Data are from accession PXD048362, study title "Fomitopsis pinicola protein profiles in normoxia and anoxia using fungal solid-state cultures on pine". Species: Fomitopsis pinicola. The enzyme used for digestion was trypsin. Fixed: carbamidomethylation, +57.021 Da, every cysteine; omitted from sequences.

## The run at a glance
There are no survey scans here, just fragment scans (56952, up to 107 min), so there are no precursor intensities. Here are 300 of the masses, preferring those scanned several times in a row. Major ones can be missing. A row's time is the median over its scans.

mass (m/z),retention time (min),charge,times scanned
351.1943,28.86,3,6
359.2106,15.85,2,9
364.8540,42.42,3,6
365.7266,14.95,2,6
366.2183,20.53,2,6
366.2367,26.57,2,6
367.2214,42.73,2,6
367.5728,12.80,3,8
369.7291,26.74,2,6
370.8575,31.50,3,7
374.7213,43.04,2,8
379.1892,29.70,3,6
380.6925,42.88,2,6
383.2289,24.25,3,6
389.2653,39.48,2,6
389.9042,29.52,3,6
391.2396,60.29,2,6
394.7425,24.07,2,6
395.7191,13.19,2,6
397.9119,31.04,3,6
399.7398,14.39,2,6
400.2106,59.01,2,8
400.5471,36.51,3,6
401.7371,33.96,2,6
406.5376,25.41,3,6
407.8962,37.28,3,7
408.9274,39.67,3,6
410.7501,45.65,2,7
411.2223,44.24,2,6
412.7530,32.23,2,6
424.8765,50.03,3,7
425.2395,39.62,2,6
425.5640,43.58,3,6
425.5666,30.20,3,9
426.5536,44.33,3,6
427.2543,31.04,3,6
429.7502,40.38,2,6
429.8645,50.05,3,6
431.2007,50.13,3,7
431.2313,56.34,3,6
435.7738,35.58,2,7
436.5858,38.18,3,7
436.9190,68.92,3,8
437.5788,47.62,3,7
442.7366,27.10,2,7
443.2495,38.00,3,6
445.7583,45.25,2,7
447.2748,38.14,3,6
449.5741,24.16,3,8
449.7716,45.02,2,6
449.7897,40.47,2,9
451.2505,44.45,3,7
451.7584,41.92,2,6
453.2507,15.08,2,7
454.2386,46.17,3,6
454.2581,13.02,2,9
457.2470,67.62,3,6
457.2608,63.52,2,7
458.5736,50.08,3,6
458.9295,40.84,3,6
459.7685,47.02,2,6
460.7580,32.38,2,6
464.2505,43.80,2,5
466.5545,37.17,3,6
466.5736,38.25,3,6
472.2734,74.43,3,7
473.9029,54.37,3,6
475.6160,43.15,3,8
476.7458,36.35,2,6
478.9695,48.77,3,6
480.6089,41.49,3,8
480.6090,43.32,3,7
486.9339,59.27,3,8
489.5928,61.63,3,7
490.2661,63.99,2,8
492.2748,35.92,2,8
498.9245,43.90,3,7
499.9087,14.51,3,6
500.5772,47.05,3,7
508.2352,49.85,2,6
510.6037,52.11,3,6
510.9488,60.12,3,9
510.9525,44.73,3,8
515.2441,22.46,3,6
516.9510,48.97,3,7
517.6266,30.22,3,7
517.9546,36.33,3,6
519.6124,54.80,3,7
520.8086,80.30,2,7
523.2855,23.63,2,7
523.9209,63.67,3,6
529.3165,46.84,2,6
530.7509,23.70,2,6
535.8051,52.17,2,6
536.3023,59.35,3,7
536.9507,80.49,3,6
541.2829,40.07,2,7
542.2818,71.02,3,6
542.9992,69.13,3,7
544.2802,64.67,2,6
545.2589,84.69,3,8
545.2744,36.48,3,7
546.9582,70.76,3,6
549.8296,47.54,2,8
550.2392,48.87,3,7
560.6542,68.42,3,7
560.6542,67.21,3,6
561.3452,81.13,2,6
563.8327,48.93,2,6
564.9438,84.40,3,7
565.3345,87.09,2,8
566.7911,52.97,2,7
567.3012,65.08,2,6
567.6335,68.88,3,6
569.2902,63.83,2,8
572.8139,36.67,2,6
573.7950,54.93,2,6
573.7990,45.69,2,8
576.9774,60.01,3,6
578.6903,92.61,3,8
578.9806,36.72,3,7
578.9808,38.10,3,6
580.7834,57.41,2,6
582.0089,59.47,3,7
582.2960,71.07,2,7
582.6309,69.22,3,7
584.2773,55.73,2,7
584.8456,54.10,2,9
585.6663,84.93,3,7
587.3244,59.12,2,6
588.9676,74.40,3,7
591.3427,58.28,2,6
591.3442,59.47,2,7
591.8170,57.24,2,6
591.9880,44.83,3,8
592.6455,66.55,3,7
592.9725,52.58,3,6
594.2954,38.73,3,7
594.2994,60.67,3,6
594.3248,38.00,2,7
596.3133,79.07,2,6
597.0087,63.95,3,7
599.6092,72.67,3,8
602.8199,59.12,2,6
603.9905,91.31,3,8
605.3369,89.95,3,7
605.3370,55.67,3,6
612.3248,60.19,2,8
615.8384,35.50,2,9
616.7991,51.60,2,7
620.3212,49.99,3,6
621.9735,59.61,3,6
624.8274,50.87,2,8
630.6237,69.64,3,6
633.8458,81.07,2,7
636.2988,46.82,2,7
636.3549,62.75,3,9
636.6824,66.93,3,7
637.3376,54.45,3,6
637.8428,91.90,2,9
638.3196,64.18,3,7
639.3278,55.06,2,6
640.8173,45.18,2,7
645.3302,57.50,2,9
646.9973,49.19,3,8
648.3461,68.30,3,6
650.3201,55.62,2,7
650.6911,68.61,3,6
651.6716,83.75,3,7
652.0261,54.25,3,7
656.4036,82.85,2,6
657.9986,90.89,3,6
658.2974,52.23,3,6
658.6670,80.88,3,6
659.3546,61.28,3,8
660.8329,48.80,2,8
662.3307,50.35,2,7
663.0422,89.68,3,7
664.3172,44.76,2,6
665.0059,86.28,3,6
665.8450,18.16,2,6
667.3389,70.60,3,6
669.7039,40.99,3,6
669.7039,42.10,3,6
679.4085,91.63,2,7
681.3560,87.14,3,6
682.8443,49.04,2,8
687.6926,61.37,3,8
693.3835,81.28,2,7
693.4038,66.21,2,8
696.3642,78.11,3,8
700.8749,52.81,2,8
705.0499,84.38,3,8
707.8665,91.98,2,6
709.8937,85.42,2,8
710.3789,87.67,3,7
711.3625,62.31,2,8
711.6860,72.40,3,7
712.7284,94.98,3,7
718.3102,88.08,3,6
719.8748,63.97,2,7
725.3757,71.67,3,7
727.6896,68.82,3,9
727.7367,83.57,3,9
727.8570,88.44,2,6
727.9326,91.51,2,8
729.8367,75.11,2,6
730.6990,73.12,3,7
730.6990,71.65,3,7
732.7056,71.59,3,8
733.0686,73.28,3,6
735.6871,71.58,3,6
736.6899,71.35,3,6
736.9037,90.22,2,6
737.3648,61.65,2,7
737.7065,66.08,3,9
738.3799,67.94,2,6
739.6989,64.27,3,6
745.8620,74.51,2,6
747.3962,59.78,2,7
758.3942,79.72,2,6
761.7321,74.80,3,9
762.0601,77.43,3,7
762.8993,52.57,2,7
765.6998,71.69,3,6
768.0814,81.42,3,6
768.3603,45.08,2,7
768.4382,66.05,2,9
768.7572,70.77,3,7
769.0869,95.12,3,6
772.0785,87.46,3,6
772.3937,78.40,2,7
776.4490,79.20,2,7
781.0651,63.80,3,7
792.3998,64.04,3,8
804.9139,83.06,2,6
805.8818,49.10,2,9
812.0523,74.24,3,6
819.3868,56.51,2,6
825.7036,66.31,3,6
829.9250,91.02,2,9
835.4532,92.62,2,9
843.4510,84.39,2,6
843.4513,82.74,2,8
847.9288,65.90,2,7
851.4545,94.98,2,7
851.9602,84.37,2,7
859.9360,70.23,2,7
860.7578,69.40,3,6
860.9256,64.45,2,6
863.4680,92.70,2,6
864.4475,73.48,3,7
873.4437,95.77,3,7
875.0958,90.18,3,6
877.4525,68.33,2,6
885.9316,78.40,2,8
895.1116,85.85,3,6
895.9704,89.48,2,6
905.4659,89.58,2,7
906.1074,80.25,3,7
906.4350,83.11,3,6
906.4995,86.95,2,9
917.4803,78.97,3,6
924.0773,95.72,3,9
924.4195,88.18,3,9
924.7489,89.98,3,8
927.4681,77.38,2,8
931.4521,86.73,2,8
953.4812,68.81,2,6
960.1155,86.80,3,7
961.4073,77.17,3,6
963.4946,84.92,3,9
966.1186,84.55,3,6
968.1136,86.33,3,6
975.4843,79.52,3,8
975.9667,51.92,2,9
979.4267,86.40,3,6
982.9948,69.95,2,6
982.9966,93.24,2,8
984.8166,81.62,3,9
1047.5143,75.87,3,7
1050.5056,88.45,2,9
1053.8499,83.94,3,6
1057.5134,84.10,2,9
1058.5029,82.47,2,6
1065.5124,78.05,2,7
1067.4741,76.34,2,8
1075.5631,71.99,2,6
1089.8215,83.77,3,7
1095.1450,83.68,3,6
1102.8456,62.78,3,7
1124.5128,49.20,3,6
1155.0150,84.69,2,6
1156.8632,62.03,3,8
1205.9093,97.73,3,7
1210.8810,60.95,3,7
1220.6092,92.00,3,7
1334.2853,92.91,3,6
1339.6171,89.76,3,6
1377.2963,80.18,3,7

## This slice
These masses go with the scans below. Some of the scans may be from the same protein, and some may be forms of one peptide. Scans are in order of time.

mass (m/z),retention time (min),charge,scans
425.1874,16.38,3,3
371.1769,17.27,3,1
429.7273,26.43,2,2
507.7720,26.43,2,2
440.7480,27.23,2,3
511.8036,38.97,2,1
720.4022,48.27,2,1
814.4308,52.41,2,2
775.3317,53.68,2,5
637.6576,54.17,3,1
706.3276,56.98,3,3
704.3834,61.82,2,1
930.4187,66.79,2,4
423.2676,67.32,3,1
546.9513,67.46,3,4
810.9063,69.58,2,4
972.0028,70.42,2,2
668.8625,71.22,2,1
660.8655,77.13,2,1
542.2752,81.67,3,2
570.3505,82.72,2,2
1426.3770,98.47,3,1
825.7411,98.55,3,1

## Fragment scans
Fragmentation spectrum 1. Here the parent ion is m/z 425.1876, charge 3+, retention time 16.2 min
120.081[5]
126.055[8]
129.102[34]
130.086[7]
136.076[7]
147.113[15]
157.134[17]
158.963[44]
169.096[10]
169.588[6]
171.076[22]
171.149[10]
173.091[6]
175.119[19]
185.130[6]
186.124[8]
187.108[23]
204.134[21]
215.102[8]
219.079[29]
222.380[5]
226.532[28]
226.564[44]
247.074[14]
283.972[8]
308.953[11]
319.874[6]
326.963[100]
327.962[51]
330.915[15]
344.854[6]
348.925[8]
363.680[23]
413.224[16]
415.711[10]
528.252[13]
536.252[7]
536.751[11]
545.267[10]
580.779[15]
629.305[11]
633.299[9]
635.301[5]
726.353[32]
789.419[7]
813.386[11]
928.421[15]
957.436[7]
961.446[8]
Peak annotations: y1 at 175.119, y3 at 413.224, y4 at 528.252, y5 at 629.305, y6 at 726.353, y6++ at 363.680, y7 at 813.386, y8 at 928.421, b2 at 215.102, a2 at 187.108
Matches:
#1 VDMDSPTDTHR - 0.99
Source protein: Uncharacterized protein (FOMPIDRAFT_124342, S8F960, Fomitopsis schrenkii)

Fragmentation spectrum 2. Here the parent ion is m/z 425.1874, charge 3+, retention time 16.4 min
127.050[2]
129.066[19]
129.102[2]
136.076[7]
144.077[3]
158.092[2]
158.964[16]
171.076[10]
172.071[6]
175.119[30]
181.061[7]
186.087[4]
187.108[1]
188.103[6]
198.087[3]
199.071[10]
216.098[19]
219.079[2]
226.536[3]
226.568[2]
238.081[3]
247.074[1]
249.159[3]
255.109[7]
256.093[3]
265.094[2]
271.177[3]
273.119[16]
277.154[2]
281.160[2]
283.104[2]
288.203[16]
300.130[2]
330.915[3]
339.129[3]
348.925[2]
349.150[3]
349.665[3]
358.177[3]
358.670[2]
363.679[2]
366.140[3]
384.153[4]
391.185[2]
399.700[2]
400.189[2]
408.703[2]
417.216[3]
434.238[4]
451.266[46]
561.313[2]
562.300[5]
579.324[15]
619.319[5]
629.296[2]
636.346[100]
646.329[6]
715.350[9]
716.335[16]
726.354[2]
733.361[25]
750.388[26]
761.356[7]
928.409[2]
The same precursor as scan 1 and at about the same time. The peaks in common include scan 1's y1, y5, y6, y6++ and y8.
Peak annotations: y1 at 175.119, y5 at 629.296, y6 at 726.354, y6++ at 363.679, y8 at 928.409, y1-NH3 at 158.092, a2 at 187.108
Matches:
#1 VDMDSPTDTHR - 0.90
Source protein: Uncharacterized protein (FOMPIDRAFT_124342, S8F960, Fomitopsis schrenkii)

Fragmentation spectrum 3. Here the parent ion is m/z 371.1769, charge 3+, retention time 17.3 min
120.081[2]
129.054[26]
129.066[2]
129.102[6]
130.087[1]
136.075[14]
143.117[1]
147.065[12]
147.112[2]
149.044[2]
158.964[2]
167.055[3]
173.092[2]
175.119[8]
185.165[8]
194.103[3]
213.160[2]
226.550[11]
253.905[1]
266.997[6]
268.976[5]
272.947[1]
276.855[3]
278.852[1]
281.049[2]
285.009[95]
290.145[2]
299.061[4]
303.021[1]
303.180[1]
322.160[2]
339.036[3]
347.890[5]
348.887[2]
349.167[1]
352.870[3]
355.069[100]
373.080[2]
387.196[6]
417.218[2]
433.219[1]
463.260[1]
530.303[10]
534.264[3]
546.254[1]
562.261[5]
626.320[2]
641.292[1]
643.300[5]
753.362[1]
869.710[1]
Peak annotations: y1 at 175.119, y2 at 290.145, y3 at 387.196, y3++ at 194.103, b3 at 433.219, b4 at 562.261, a4 at 534.264, imm. F at 120.081, imm. Y at 136.075
Matches:
#1 FREEYPDR - 0.90
Source protein: Tubulin beta chain (FOMPIDRAFT_1021375, S8G5U6, Fomitopsis schrenkii)

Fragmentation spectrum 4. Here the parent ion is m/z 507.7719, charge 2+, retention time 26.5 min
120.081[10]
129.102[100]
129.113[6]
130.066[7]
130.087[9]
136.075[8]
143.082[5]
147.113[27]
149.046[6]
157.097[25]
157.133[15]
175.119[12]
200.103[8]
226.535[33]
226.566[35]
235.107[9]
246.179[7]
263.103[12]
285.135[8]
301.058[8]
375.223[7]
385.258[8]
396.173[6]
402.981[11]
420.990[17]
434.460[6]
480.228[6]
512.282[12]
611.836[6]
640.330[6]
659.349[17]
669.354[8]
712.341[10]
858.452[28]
Peak annotations: y1 at 147.113, y3 at 375.223, y4 at 512.282, y5 at 659.349, y7 at 858.452, b2 at 157.097, y1-NH3 at 130.087, a2 at 129.102, AQ internal at 200.103, FH internal at 285.135, imm. F at 120.081
Matches:
#1 GVAQFHLDK - 0.99
Source protein: Uncharacterized protein (FOMPIDRAFT_124342, S8F960, Fomitopsis schrenkii)

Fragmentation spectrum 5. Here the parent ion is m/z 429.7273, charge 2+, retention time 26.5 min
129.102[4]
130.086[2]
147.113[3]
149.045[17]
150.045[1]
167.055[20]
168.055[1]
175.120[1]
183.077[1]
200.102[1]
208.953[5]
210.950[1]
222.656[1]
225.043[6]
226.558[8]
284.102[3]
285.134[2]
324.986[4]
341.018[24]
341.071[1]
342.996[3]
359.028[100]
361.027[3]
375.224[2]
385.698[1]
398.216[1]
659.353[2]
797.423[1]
Peak annotations: none
Matches: none found

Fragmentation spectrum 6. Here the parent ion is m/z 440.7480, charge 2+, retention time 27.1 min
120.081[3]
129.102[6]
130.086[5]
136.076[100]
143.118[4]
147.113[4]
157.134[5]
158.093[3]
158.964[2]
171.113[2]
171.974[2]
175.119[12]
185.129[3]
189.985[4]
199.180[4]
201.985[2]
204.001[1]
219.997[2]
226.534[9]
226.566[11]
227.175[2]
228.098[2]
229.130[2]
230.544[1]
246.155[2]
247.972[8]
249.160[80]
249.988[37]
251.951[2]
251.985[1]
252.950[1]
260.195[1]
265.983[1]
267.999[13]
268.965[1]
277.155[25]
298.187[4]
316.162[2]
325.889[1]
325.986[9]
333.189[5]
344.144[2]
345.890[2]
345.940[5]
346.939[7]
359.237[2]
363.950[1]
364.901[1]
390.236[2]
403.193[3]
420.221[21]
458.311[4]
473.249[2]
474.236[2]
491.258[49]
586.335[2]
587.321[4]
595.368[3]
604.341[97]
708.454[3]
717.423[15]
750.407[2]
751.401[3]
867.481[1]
Peak annotations: y1 at 175.119, y2 at 246.155, y3 at 333.189, y4 at 420.221, y5 at 491.258, y6 at 604.341, y7 at 717.423, b2 at 277.155, b3 at 390.236, y1-NH3 at 158.093, y2-NH3 at 229.130, y3-NH3 at 316.162, y4-NH3 at 403.193, y5-H2O at 473.249, y5-NH3 at 474.236, y6-H2O at 586.335, y6-NH3 at 587.321, a2 at 249.160, LA-CO internal at 157.134, LA internal at 185.129, LL-CO internal at 199.180, LL internal at 227.175, imm. Y at 136.076
Matches:
#1 YLLASSAR - 0.99
Source protein: Uncharacterized protein (FOMPIDRAFT_124342, S8F960, Fomitopsis schrenkii)

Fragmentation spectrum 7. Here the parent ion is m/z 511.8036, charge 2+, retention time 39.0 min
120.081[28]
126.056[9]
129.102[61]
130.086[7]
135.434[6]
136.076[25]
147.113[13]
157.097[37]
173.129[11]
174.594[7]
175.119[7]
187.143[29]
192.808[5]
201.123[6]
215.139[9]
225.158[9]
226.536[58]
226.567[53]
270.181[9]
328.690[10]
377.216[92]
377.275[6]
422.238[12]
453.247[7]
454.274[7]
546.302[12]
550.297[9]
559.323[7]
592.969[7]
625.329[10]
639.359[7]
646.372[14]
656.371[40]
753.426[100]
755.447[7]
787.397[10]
Peak annotations: y1 at 147.113, y5 at 559.323, y6 at 656.371, y6++ at 328.690, y7 at 753.426, y7++ at 377.216, b2 at 157.097, b3 at 270.181, y1-NH3 at 130.086, a2 at 129.102, LPPN internal at 422.238, PNLQ internal at 453.247, PPNLQ internal at 550.297
Matches:
#1 GVLPPNLQGK - 0.99
Source protein: Uncharacterized protein (FOMPIDRAFT_124342, S8F960, Fomitopsis schrenkii)

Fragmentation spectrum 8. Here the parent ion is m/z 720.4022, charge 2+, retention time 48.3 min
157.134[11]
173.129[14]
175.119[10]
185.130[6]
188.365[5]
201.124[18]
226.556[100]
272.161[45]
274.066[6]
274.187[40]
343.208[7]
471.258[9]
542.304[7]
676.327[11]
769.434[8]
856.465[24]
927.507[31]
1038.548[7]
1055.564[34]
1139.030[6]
Peak annotations: y1 at 175.119, y3 at 343.208, y5 at 542.304, y7 at 769.434, y8 at 856.465, y9 at 927.507, y10 at 1055.564, b2 at 201.124, b3 at 272.161, a2 at 173.129, IA-CO internal at 157.134, IA internal at 185.130
Matches:
#1 SIAIQASNLAQAPR - 0.99
Source protein: PITH domain-containing protein (FOMPIDRAFT_100997, S8FUB5, Fomitopsis schrenkii)

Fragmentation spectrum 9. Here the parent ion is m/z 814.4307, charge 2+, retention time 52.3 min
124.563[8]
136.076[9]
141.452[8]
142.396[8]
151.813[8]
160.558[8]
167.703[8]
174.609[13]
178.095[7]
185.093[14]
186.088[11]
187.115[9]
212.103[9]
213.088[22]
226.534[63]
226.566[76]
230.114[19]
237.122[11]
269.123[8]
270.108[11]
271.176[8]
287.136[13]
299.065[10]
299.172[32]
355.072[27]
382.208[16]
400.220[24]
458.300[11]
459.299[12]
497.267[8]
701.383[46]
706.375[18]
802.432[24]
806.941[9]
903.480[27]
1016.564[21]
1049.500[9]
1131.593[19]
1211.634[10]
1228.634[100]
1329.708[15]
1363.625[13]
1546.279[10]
Peak annotations: y6 at 701.383, y7 at 802.432, y8 at 903.480, y9 at 1016.564, y10 at 1131.593, y11 at 1228.634, b3 at 299.172, b4 at 400.220, b4-H2O at 382.208, a3 at 271.176, PD-CO internal at 185.093, GQ internal at 186.088, QT-H2O internal at 212.103, PD internal at 213.088, QT internal at 230.114, GQT-H2O internal at 269.123, GQT internal at 287.136
Matches:
#1 LGQTPDLTTPTDQLK - 0.99
Source protein: Uncharacterized protein (FOMPIDRAFT_124342, S8F960, Fomitopsis schrenkii)

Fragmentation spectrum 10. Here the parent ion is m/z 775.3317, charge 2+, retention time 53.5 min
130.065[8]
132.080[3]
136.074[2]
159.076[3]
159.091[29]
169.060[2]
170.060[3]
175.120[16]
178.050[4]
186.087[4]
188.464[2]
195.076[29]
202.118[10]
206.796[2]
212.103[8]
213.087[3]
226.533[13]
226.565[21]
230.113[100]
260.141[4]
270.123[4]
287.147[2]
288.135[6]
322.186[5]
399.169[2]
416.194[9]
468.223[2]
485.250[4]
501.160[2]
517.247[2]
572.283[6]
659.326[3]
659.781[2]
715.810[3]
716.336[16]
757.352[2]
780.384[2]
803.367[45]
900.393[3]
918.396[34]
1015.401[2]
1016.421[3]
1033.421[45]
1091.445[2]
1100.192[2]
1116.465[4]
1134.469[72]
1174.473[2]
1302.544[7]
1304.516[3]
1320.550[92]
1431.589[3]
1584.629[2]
Peak annotations: y1 at 175.120, y2 at 322.186, y3 at 485.250, y4 at 572.283, y6 at 716.336, y7 at 803.367, y8 at 918.396, y9 at 1033.421, y10 at 1134.469, y11 at 1320.550, b2 at 230.113, b3 at 416.194, y3-NH3 at 468.223, y8-H2O at 900.393, y10-H2O at 1116.465, y11-H2O at 1302.544, y12-NH3 at 1431.589, b2-H2O at 212.103, b2-NH3 at 213.087, b3-NH3 at 399.169, a2 at 202.118, WT-CO internal at 260.141, WT-H2O internal at 270.123, WT internal at 288.135, imm. Y at 136.074, imm. W at 159.091
Matches:
#1 TQWTDDSGSSYFR - 0.99
Source protein: Uncharacterized protein (FOMPIDRAFT_124342, S8F960, Fomitopsis schrenkii)

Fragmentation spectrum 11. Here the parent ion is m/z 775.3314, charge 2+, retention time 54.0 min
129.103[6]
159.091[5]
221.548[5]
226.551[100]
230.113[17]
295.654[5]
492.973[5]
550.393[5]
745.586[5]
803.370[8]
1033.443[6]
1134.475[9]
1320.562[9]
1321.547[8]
Same precursor as scan 10. Shared peaks include that scan's b2, y7, y10 and y11.
Peak annotations: y7 at 803.370, y10 at 1134.475, y11 at 1320.562, b2 at 230.113, imm. W at 159.091
Matches:
#1 TQWTDDSGSSYFR - 0.90
Source protein: Uncharacterized protein (FOMPIDRAFT_124342, S8F960, Fomitopsis schrenkii)

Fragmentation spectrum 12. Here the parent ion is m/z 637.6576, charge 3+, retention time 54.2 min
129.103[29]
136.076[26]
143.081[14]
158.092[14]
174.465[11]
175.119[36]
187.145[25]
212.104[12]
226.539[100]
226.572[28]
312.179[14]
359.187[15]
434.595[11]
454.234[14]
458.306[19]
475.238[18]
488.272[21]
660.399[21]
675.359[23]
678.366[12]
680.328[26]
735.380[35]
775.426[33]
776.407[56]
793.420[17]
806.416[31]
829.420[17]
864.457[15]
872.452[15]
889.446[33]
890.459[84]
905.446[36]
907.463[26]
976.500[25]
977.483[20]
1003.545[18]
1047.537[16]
Peak annotations: y1 at 175.119, y2 at 312.179, y3 at 475.238, y5 at 675.359, y6 at 776.407, y7 at 905.446, y8 at 976.500, y9 at 1047.537, b6 at 680.328, b7 at 793.420, b8 at 864.457, y1-NH3 at 158.092, imm. Y at 136.076
Matches:
#1 YSKSDVLAAAETSLYHR - 0.99
Source protein: Uncharacterized protein (FOMPIDRAFT_124342, S8F960, Fomitopsis schrenkii)
Looks chimeric with: RYVSATGATLDDTTGLLR [z=3] - y4 at 458.306, b7 at 735.380, b8 at 806.416, y8 at 890.459, b9 at 907.463, y9 at 1003.545

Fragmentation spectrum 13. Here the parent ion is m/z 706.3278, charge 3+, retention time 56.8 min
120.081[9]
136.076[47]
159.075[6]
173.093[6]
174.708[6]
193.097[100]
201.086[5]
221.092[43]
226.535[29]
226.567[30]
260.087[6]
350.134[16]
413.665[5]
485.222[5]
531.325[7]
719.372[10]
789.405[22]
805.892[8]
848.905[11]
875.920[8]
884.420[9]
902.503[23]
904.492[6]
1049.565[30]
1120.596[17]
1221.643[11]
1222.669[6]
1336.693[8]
Peak annotations: y4 at 531.325, y6 at 789.405, y7 at 902.503, y8 at 1049.565, y9 at 1120.596, y10 at 1221.643, y11 at 1336.693, y12++ at 719.372, y15++ at 848.905, y16++ at 884.420, b2 at 221.092, b3 at 350.134, y16-NH3++ at 875.920, a2 at 193.097, AS internal at 159.075, TA internal at 173.093, EA internal at 201.086, SGD internal at 260.087, imm. F at 120.081, imm. Y at 136.076
Matches:
#1 GYEASGDTDTAFLEEVREK - 0.99
Source protein: Uncharacterized protein (FOMPIDRAFT_124342, S8F960, Fomitopsis schrenkii)

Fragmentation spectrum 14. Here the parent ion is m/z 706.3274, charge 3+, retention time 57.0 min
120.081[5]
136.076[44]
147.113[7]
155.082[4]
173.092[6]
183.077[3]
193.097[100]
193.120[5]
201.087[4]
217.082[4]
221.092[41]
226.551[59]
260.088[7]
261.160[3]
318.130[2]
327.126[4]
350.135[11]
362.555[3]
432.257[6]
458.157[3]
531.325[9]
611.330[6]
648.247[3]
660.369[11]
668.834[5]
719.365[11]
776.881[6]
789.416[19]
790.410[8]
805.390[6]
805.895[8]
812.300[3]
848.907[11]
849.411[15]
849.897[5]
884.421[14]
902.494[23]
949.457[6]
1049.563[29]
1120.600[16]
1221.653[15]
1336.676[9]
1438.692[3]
Same precursor as scan 13 and at about the same time. The peaks in common include that scan's y7, y8, y9, y10, y11, y12++, y15++ and y16++.
Peak annotations: y1 at 147.113, y3 at 432.257, y4 at 531.325, y5 at 660.369, y6 at 789.416, y7 at 902.494, y8 at 1049.563, y9 at 1120.600, y10 at 1221.653, y10++ at 611.330, y11 at 1336.676, y12++ at 719.365, y13++ at 776.881, y14++ at 805.390, y15++ at 848.907, y16++ at 884.421, b2 at 221.092, b3 at 350.135, a2 at 193.097, TA-H2O internal at 155.082, TA internal at 173.092, EA-H2O internal at 183.077, EA internal at 201.087, DT internal at 217.082, SGD internal at 260.088, FL internal at 261.160, TDT internal at 318.130, imm. F at 120.081, imm. Y at 136.076, y14++ M+1 at 805.895, y15++ M+1 at 849.411
Matches:
#1 GYEASGDTDTAFLEEVREK - 0.99
Source protein: Uncharacterized protein (FOMPIDRAFT_124342, S8F960, Fomitopsis schrenkii)

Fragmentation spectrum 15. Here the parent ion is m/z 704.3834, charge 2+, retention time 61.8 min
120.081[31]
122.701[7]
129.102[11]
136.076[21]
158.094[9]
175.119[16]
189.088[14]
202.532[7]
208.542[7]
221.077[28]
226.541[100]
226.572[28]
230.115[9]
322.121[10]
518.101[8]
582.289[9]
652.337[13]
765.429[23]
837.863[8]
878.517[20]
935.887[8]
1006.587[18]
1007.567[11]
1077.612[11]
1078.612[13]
Peak annotations: y1 at 175.119, y5 at 652.337, y6 at 765.429, y7 at 878.517, y8 at 1006.587, y9 at 1077.612, b3 at 230.115, y1-NH3 at 158.094, imm. Y at 136.076, y9 M+1 at 1078.612
Matches:
#1 GATTAQILYNISR - 0.99
Source protein: Uncharacterized protein (FOMPIDRAFT_124342, S8F960, Fomitopsis schrenkii)

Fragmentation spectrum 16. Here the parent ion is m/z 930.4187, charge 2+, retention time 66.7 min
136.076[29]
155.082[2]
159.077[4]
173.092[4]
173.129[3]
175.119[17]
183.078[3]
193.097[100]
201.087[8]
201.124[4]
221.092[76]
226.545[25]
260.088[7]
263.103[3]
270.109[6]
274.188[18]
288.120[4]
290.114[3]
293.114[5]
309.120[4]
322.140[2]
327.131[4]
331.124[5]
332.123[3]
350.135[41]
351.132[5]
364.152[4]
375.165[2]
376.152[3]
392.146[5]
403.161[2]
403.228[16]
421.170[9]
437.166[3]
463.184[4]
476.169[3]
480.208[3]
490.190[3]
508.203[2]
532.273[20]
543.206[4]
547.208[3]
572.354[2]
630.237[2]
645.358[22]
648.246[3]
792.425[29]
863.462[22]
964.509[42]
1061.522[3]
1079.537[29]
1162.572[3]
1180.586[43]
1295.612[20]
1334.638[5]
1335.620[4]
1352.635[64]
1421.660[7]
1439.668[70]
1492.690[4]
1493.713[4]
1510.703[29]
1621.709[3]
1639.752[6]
Relative to scan 14, the neutral mass is about 257.14 Da lighter. Recurring here: scan 14's b2 and b3. Shifted by that mass: that scan's y3 to 175.119 (y1 here), y4 to 274.188 (y2 here), y5 to 403.228 (y3 here), y6 to 532.273 (y4 here), y7 to 645.358 (y5 here).
Peak annotations: y1 at 175.119, y2 at 274.188, y3 at 403.228, y4 at 532.273, y5 at 645.358, y6 at 792.425, y7 at 863.462, y8 at 964.509, y9 at 1079.537, y10 at 1180.586, y11 at 1295.612, y12 at 1352.635, y13 at 1439.668, y14 at 1510.703, y15 at 1639.752, b2 at 221.092, b3 at 350.135, b4 at 421.170, b5 at 508.203, y9-H2O at 1061.522, y10-H2O at 1162.572, y13-H2O at 1421.660, y14-H2O at 1492.690, b3-H2O at 332.123, b4-H2O at 403.161, b5-H2O at 490.190, a2 at 193.097, a3 at 322.140, a5 at 480.208, TA-H2O internal at 155.082, AS internal at 159.077, TA internal at 173.092, EA-H2O internal at 183.078, EA internal at 201.087, SGD internal at 260.088, EAS-H2O internal at 270.109, EAS internal at 288.120, YE internal at 293.114, ASGD internal at 331.124, YEA internal at 364.152, imm. Y at 136.076
Matches:
#1 GYEASGDTDTAFLEEVR - 0.99
Source protein: Uncharacterized protein (FOMPIDRAFT_124342, S8F960, Fomitopsis schrenkii)

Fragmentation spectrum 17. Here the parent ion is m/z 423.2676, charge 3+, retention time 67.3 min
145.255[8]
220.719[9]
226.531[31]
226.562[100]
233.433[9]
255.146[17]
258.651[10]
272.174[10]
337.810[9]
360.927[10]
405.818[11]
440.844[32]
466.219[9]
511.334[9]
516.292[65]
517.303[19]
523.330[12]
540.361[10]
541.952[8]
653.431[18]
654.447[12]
Peak annotations: y2 at 272.174, y4 at 516.292, y4++ at 258.651, b5 at 540.361, b6 at 653.431, y2-NH3 at 255.146, b5-NH3 at 523.330
Matches:
#1 KLALNLVPFPR - 0.90
Source protein: Tubulin beta chain (FOMPIDRAFT_1021375, S8G5U6, Fomitopsis schrenkii)

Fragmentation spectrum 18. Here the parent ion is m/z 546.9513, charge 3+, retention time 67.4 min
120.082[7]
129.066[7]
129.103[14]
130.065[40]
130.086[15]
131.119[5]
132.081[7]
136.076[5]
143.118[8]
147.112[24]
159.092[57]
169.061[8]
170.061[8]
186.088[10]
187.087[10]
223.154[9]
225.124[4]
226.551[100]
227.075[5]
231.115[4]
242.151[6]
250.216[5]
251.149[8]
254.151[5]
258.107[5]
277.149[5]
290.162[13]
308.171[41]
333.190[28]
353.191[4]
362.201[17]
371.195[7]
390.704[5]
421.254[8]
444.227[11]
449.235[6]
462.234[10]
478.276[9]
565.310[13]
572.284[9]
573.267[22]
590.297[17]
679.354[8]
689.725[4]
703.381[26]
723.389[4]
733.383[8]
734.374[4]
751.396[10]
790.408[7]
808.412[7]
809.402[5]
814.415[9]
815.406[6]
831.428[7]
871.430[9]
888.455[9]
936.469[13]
Peak annotations: y1 at 147.112, y2 at 333.190, y3 at 462.234, y4 at 590.297, y5 at 703.381, y6 at 831.428, y7 at 888.455, b3 at 308.171, b4 at 421.254, b5 at 478.276, b6 at 565.310, b7 at 751.396, b8 at 808.412, b9 at 936.469, y1-H2O at 129.103, y1-NH3 at 130.086, y3-H2O at 444.227, y4-H2O at 572.284, y4-NH3 at 573.267, y6-NH3 at 814.415, y7-NH3 at 871.430, b3-H2O at 290.162, b7-H2O at 733.383, b8-H2O at 790.408, a2 at 143.118, a7 at 723.389, GQ internal at 186.088, IH-CO internal at 223.154, QL internal at 242.151, IH internal at 251.149, QE internal at 258.107, LQE internal at 371.195, imm. W at 159.092
Matches:
#1 GIHIGSWGQLQEWK - 0.99
Source protein: Uncharacterized protein (FOMPIDRAFT_124342, S8F960, Fomitopsis schrenkii)

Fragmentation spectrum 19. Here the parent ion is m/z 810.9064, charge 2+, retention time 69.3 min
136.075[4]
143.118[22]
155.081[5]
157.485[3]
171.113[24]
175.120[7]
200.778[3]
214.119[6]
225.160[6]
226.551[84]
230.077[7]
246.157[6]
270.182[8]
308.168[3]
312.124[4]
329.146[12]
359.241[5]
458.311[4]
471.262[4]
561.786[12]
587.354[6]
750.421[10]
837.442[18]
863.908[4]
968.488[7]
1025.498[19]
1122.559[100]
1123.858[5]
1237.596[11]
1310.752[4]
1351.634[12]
Peak annotations: y1 at 175.120, y2 at 246.157, y3 at 359.241, y4 at 458.311, y5 at 587.354, y6 at 750.421, y7 at 837.442, y8 at 968.488, y9 at 1025.498, y10 at 1122.559, y10++ at 561.786, y11 at 1237.596, y12 at 1351.634, b2 at 171.113, b3 at 270.182, a2 at 143.118, PG internal at 155.081, VN internal at 214.119, ND internal at 230.077, VND internal at 329.146, imm. Y at 136.075
Matches:
#1 GLVNDPGMSYEVLAR - 0.99
Source protein: Uncharacterized protein (FOMPIDRAFT_124342, S8F960, Fomitopsis schrenkii)

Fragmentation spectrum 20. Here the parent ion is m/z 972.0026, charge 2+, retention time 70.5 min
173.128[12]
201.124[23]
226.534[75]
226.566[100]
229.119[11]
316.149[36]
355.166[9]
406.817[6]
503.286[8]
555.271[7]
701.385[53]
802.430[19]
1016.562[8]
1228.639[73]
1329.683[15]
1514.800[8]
Relative to scan 9, the neutral mass is about 315.14 Da heavier. Recurring here: that scan's y6, y7, y9 and y11.
Peak annotations: y4 at 503.286, y6 at 701.385, y7 at 802.430, y9 at 1016.562, y11 at 1228.639, y12 at 1329.683, b2 at 201.124, b3 at 316.149, a2 at 173.128, LD internal at 229.119
Matches:
#1 SLDLGQTPDLTTPTDQLK - 0.90
Source protein: Uncharacterized protein (FOMPIDRAFT_124342, S8F960, Fomitopsis schrenkii)

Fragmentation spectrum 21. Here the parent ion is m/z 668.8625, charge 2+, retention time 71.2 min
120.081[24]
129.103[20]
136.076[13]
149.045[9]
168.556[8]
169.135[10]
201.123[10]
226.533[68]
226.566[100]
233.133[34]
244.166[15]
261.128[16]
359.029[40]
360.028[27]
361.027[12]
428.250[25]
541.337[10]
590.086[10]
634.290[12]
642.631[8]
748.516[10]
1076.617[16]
Peak annotations: y2 at 244.166, y4 at 428.250, y5 at 541.337, b2 at 261.128, y1-H2O at 129.103, a2 at 233.133, imm. F at 120.081
Matches:
#1 M[Oxidation]LSTFSILPSPK - 0.90
Source protein: Tubulin beta chain (FOMPIDRAFT_1021375, S8G5U6, Fomitopsis schrenkii)

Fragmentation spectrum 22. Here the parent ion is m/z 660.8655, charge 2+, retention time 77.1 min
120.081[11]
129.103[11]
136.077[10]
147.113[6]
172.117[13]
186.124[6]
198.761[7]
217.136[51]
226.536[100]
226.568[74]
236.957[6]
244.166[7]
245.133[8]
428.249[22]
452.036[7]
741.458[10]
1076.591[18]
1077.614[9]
Compared with scan 21, this peptide measures about 15.99 Da lighter. Recurring here: that scan's y2 and y4. Shifted by that mass: scan 21's b2 to 245.133.
Peak annotations: y1 at 147.113, y2 at 244.166, y4 at 428.249, y7 at 741.458, y10 at 1076.591, b2 at 245.133, y1-H2O at 129.103, a2 at 217.136, imm. F at 120.081
Matches:
#1 MLSTFSILPSPK - 0.90
Source protein: Tubulin beta chain (FOMPIDRAFT_1021375, S8G5U6, Fomitopsis schrenkii)

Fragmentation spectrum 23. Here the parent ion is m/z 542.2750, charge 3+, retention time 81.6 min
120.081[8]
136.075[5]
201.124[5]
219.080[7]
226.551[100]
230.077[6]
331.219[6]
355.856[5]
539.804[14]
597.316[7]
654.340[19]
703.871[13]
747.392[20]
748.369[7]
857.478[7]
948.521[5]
Peak annotations: y2 at 331.219, y9++ at 539.804, y10++ at 597.316, y11++ at 654.340, y12++ at 703.871, y13++ at 747.392, b2 at 219.080, ND internal at 230.077, imm. F at 120.081
Matches:
#1 MSVNDLTSALFDRR - 0.90
Source protein: Tubulin beta chain (FOMPIDRAFT_1021375, S8G5U6, Fomitopsis schrenkii)

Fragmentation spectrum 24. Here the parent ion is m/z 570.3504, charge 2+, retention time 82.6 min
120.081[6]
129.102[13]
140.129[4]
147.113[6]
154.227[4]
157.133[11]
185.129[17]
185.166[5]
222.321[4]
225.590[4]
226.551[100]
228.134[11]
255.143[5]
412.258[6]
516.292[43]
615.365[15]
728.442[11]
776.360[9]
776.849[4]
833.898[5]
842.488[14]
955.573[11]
Peak annotations: y4 at 516.292, y5 at 615.365, y6 at 728.442, y7 at 842.488, y8 at 955.573, b2 at 185.129, b4 at 412.258, y2-NH3 at 255.143, a2 at 157.133, LN internal at 228.134, imm. F at 120.081
Matches:
#1 LALNLVPFPR - 0.99
Source protein: Tubulin beta chain (FOMPIDRAFT_1021375, S8G5U6, Fomitopsis schrenkii)

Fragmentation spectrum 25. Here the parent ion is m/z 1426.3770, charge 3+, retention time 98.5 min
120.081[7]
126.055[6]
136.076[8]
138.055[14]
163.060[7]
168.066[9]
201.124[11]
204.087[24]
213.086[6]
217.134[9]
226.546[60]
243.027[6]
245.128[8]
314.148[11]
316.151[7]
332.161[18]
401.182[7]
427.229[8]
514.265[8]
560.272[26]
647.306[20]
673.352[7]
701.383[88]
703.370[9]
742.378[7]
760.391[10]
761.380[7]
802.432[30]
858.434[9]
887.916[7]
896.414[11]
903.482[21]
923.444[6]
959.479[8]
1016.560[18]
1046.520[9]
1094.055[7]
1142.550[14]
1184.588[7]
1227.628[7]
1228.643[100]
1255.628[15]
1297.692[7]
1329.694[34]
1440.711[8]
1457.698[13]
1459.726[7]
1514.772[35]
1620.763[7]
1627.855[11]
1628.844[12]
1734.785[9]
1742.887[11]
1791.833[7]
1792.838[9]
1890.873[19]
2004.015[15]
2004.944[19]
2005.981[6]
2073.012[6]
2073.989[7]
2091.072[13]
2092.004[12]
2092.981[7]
Relative to scan 20, the neutral mass is about 2334.12 Da heavier. Recurring here: scan 20's y6, y7, y9, y11 and y12.
Peak annotations: y6 at 701.383, y7 at 802.432, y8 at 903.482, y9 at 1016.560, y11 at 1228.643, y12 at 1329.694, y14 at 1514.772, y15 at 1627.855, y16 at 1742.887, y20++ at 1094.055, b2 at 201.124, b10 at 1142.550, b11 at 1255.628, b13 at 1457.698, b14 at 1620.763, b15 at 1734.785, b16 at 1791.833, b16++ at 896.414, b17 at 1890.873, y13-NH3 at 1440.711, y27-NH3++ at 1459.726, b16-NH3++ at 887.916, b19-H2O at 2073.012, b19-NH3 at 2073.989, PD internal at 213.086, PF-CO internal at 217.134, PF internal at 245.128, SPF-H2O internal at 314.148, ISD internal at 316.151, SPF internal at 332.161, PFSLD internal at 560.272, PFSLDL internal at 673.352, imm. F at 120.081, imm. Y at 136.076, b16 M+1 at 1792.838
Matches:
#1 VTYDDLLNAHISDYNGVISPFSLDLGQTPDLTTPTDQLK - 0.90
Source protein: Uncharacterized protein (FOMPIDRAFT_124342, S8F960, Fomitopsis schrenkii)

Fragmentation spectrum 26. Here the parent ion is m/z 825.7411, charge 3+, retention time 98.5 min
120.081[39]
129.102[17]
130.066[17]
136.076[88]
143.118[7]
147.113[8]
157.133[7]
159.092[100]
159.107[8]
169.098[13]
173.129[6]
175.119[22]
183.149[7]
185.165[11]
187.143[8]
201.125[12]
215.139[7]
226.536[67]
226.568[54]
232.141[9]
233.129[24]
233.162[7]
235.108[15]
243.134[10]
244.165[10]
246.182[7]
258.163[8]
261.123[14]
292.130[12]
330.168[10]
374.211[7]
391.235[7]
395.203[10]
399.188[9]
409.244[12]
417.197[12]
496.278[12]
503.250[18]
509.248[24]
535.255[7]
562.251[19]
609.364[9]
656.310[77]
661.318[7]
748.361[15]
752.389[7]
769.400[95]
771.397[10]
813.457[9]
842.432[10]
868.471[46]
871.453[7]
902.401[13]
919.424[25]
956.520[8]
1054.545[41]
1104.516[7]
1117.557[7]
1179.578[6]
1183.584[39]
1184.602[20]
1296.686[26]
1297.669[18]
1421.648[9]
Peak annotations: y1 at 175.119, y2 at 232.141, y3 at 395.203, y4 at 509.248, y5 at 656.310, y6 at 769.400, y7 at 868.471, y8 at 1054.545, y9 at 1183.584, y10 at 1296.686, b5 at 535.255, b7 at 748.361, b9 at 919.424, b13 at 1421.648, b9-NH3 at 902.401, LE-CO internal at 215.139, PY-CO internal at 233.129, AY internal at 235.108, LE internal at 243.134, PY internal at 261.123, YQ internal at 292.130, PYLE internal at 503.250, imm. F at 120.081, imm. Y at 136.076, imm. W at 159.092
Matches:
#1 AAYQTNVGNPYLEWVLFNYGR - 0.99
Source protein: Uncharacterized protein (FOMPIDRAFT_124342, S8F960, Fomitopsis schrenkii)

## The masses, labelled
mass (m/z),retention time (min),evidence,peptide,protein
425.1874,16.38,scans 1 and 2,VDMDSPTDTHR,Uncharacterized protein (S8F960)
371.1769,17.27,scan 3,FREEYPDR,Tubulin beta chain (S8G5U6)
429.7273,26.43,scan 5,unassigned,-
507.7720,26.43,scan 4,GVAQFHLDK,Uncharacterized protein (S8F960)
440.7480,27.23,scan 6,YLLASSAR,Uncharacterized protein (S8F960)
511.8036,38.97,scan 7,GVLPPNLQGK,Uncharacterized protein (S8F960)
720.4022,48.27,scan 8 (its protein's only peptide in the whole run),SIAIQASNLAQAPR,PITH domain-containing protein (S8FUB5) (rests on one peptide)
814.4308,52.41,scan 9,LGQTPDLTTPTDQLK,Uncharacterized protein (S8F960)
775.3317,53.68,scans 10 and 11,TQWTDDSGSSYFR,Uncharacterized protein (S8F960)
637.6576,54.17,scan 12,YSKSDVLAAAETSLYHR,Uncharacterized protein (S8F960)
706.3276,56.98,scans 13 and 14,GYEASGDTDTAFLEEVREK,Uncharacterized protein (S8F960)
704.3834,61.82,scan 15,GATTAQILYNISR,Uncharacterized protein (S8F960)
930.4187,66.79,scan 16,GYEASGDTDTAFLEEVR,Uncharacterized protein (S8F960)
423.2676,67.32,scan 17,KLALNLVPFPR,Tubulin beta chain (S8G5U6)
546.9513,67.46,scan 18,GIHIGSWGQLQEWK,Uncharacterized protein (S8F960)
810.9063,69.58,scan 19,GLVNDPGMSYEVLAR,Uncharacterized protein (S8F960)
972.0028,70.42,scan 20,SLDLGQTPDLTTPTDQLK,Uncharacterized protein (S8F960)
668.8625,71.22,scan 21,M[Oxidation]LSTFSILPSPK,Tubulin beta chain (S8G5U6)
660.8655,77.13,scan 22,MLSTFSILPSPK,Tubulin beta chain (S8G5U6)
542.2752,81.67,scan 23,MSVNDLTSALFDRR,Tubulin beta chain (S8G5U6)
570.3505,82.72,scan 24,LALNLVPFPR,Tubulin beta chain (S8G5U6)
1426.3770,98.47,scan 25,VTYDDLLNAHISDYNGVISPFSLDLGQTPDLTTPTDQLK,Uncharacterized protein (S8F960)
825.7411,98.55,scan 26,AAYQTNVGNPYLEWVLFNYGR,Uncharacterized protein (S8F960)

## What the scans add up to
- Scans 1, 2, 4, 6, 7, 9, 10, 11, 12, 13, 14, 15, 16, 18, 19, 20, 25 and 26: 15 peptides of Uncharacterized protein (FOMPIDRAFT_124342, S8F960, Fomitopsis schrenkii). These scans cover residues 180-192, 245-259, 331-408, 455-467, 527-535, 581-599, 606-630 and 659-675 of its 842 residues.
- Scans 3, 17, 21, 22, 23 and 24: 5 peptides of Tubulin beta chain (FOMPIDRAFT_1021375, S8G5U6, Fomitopsis schrenkii). These scans cover residues 159-178, 256-266 and 288-301 of its 456 residues.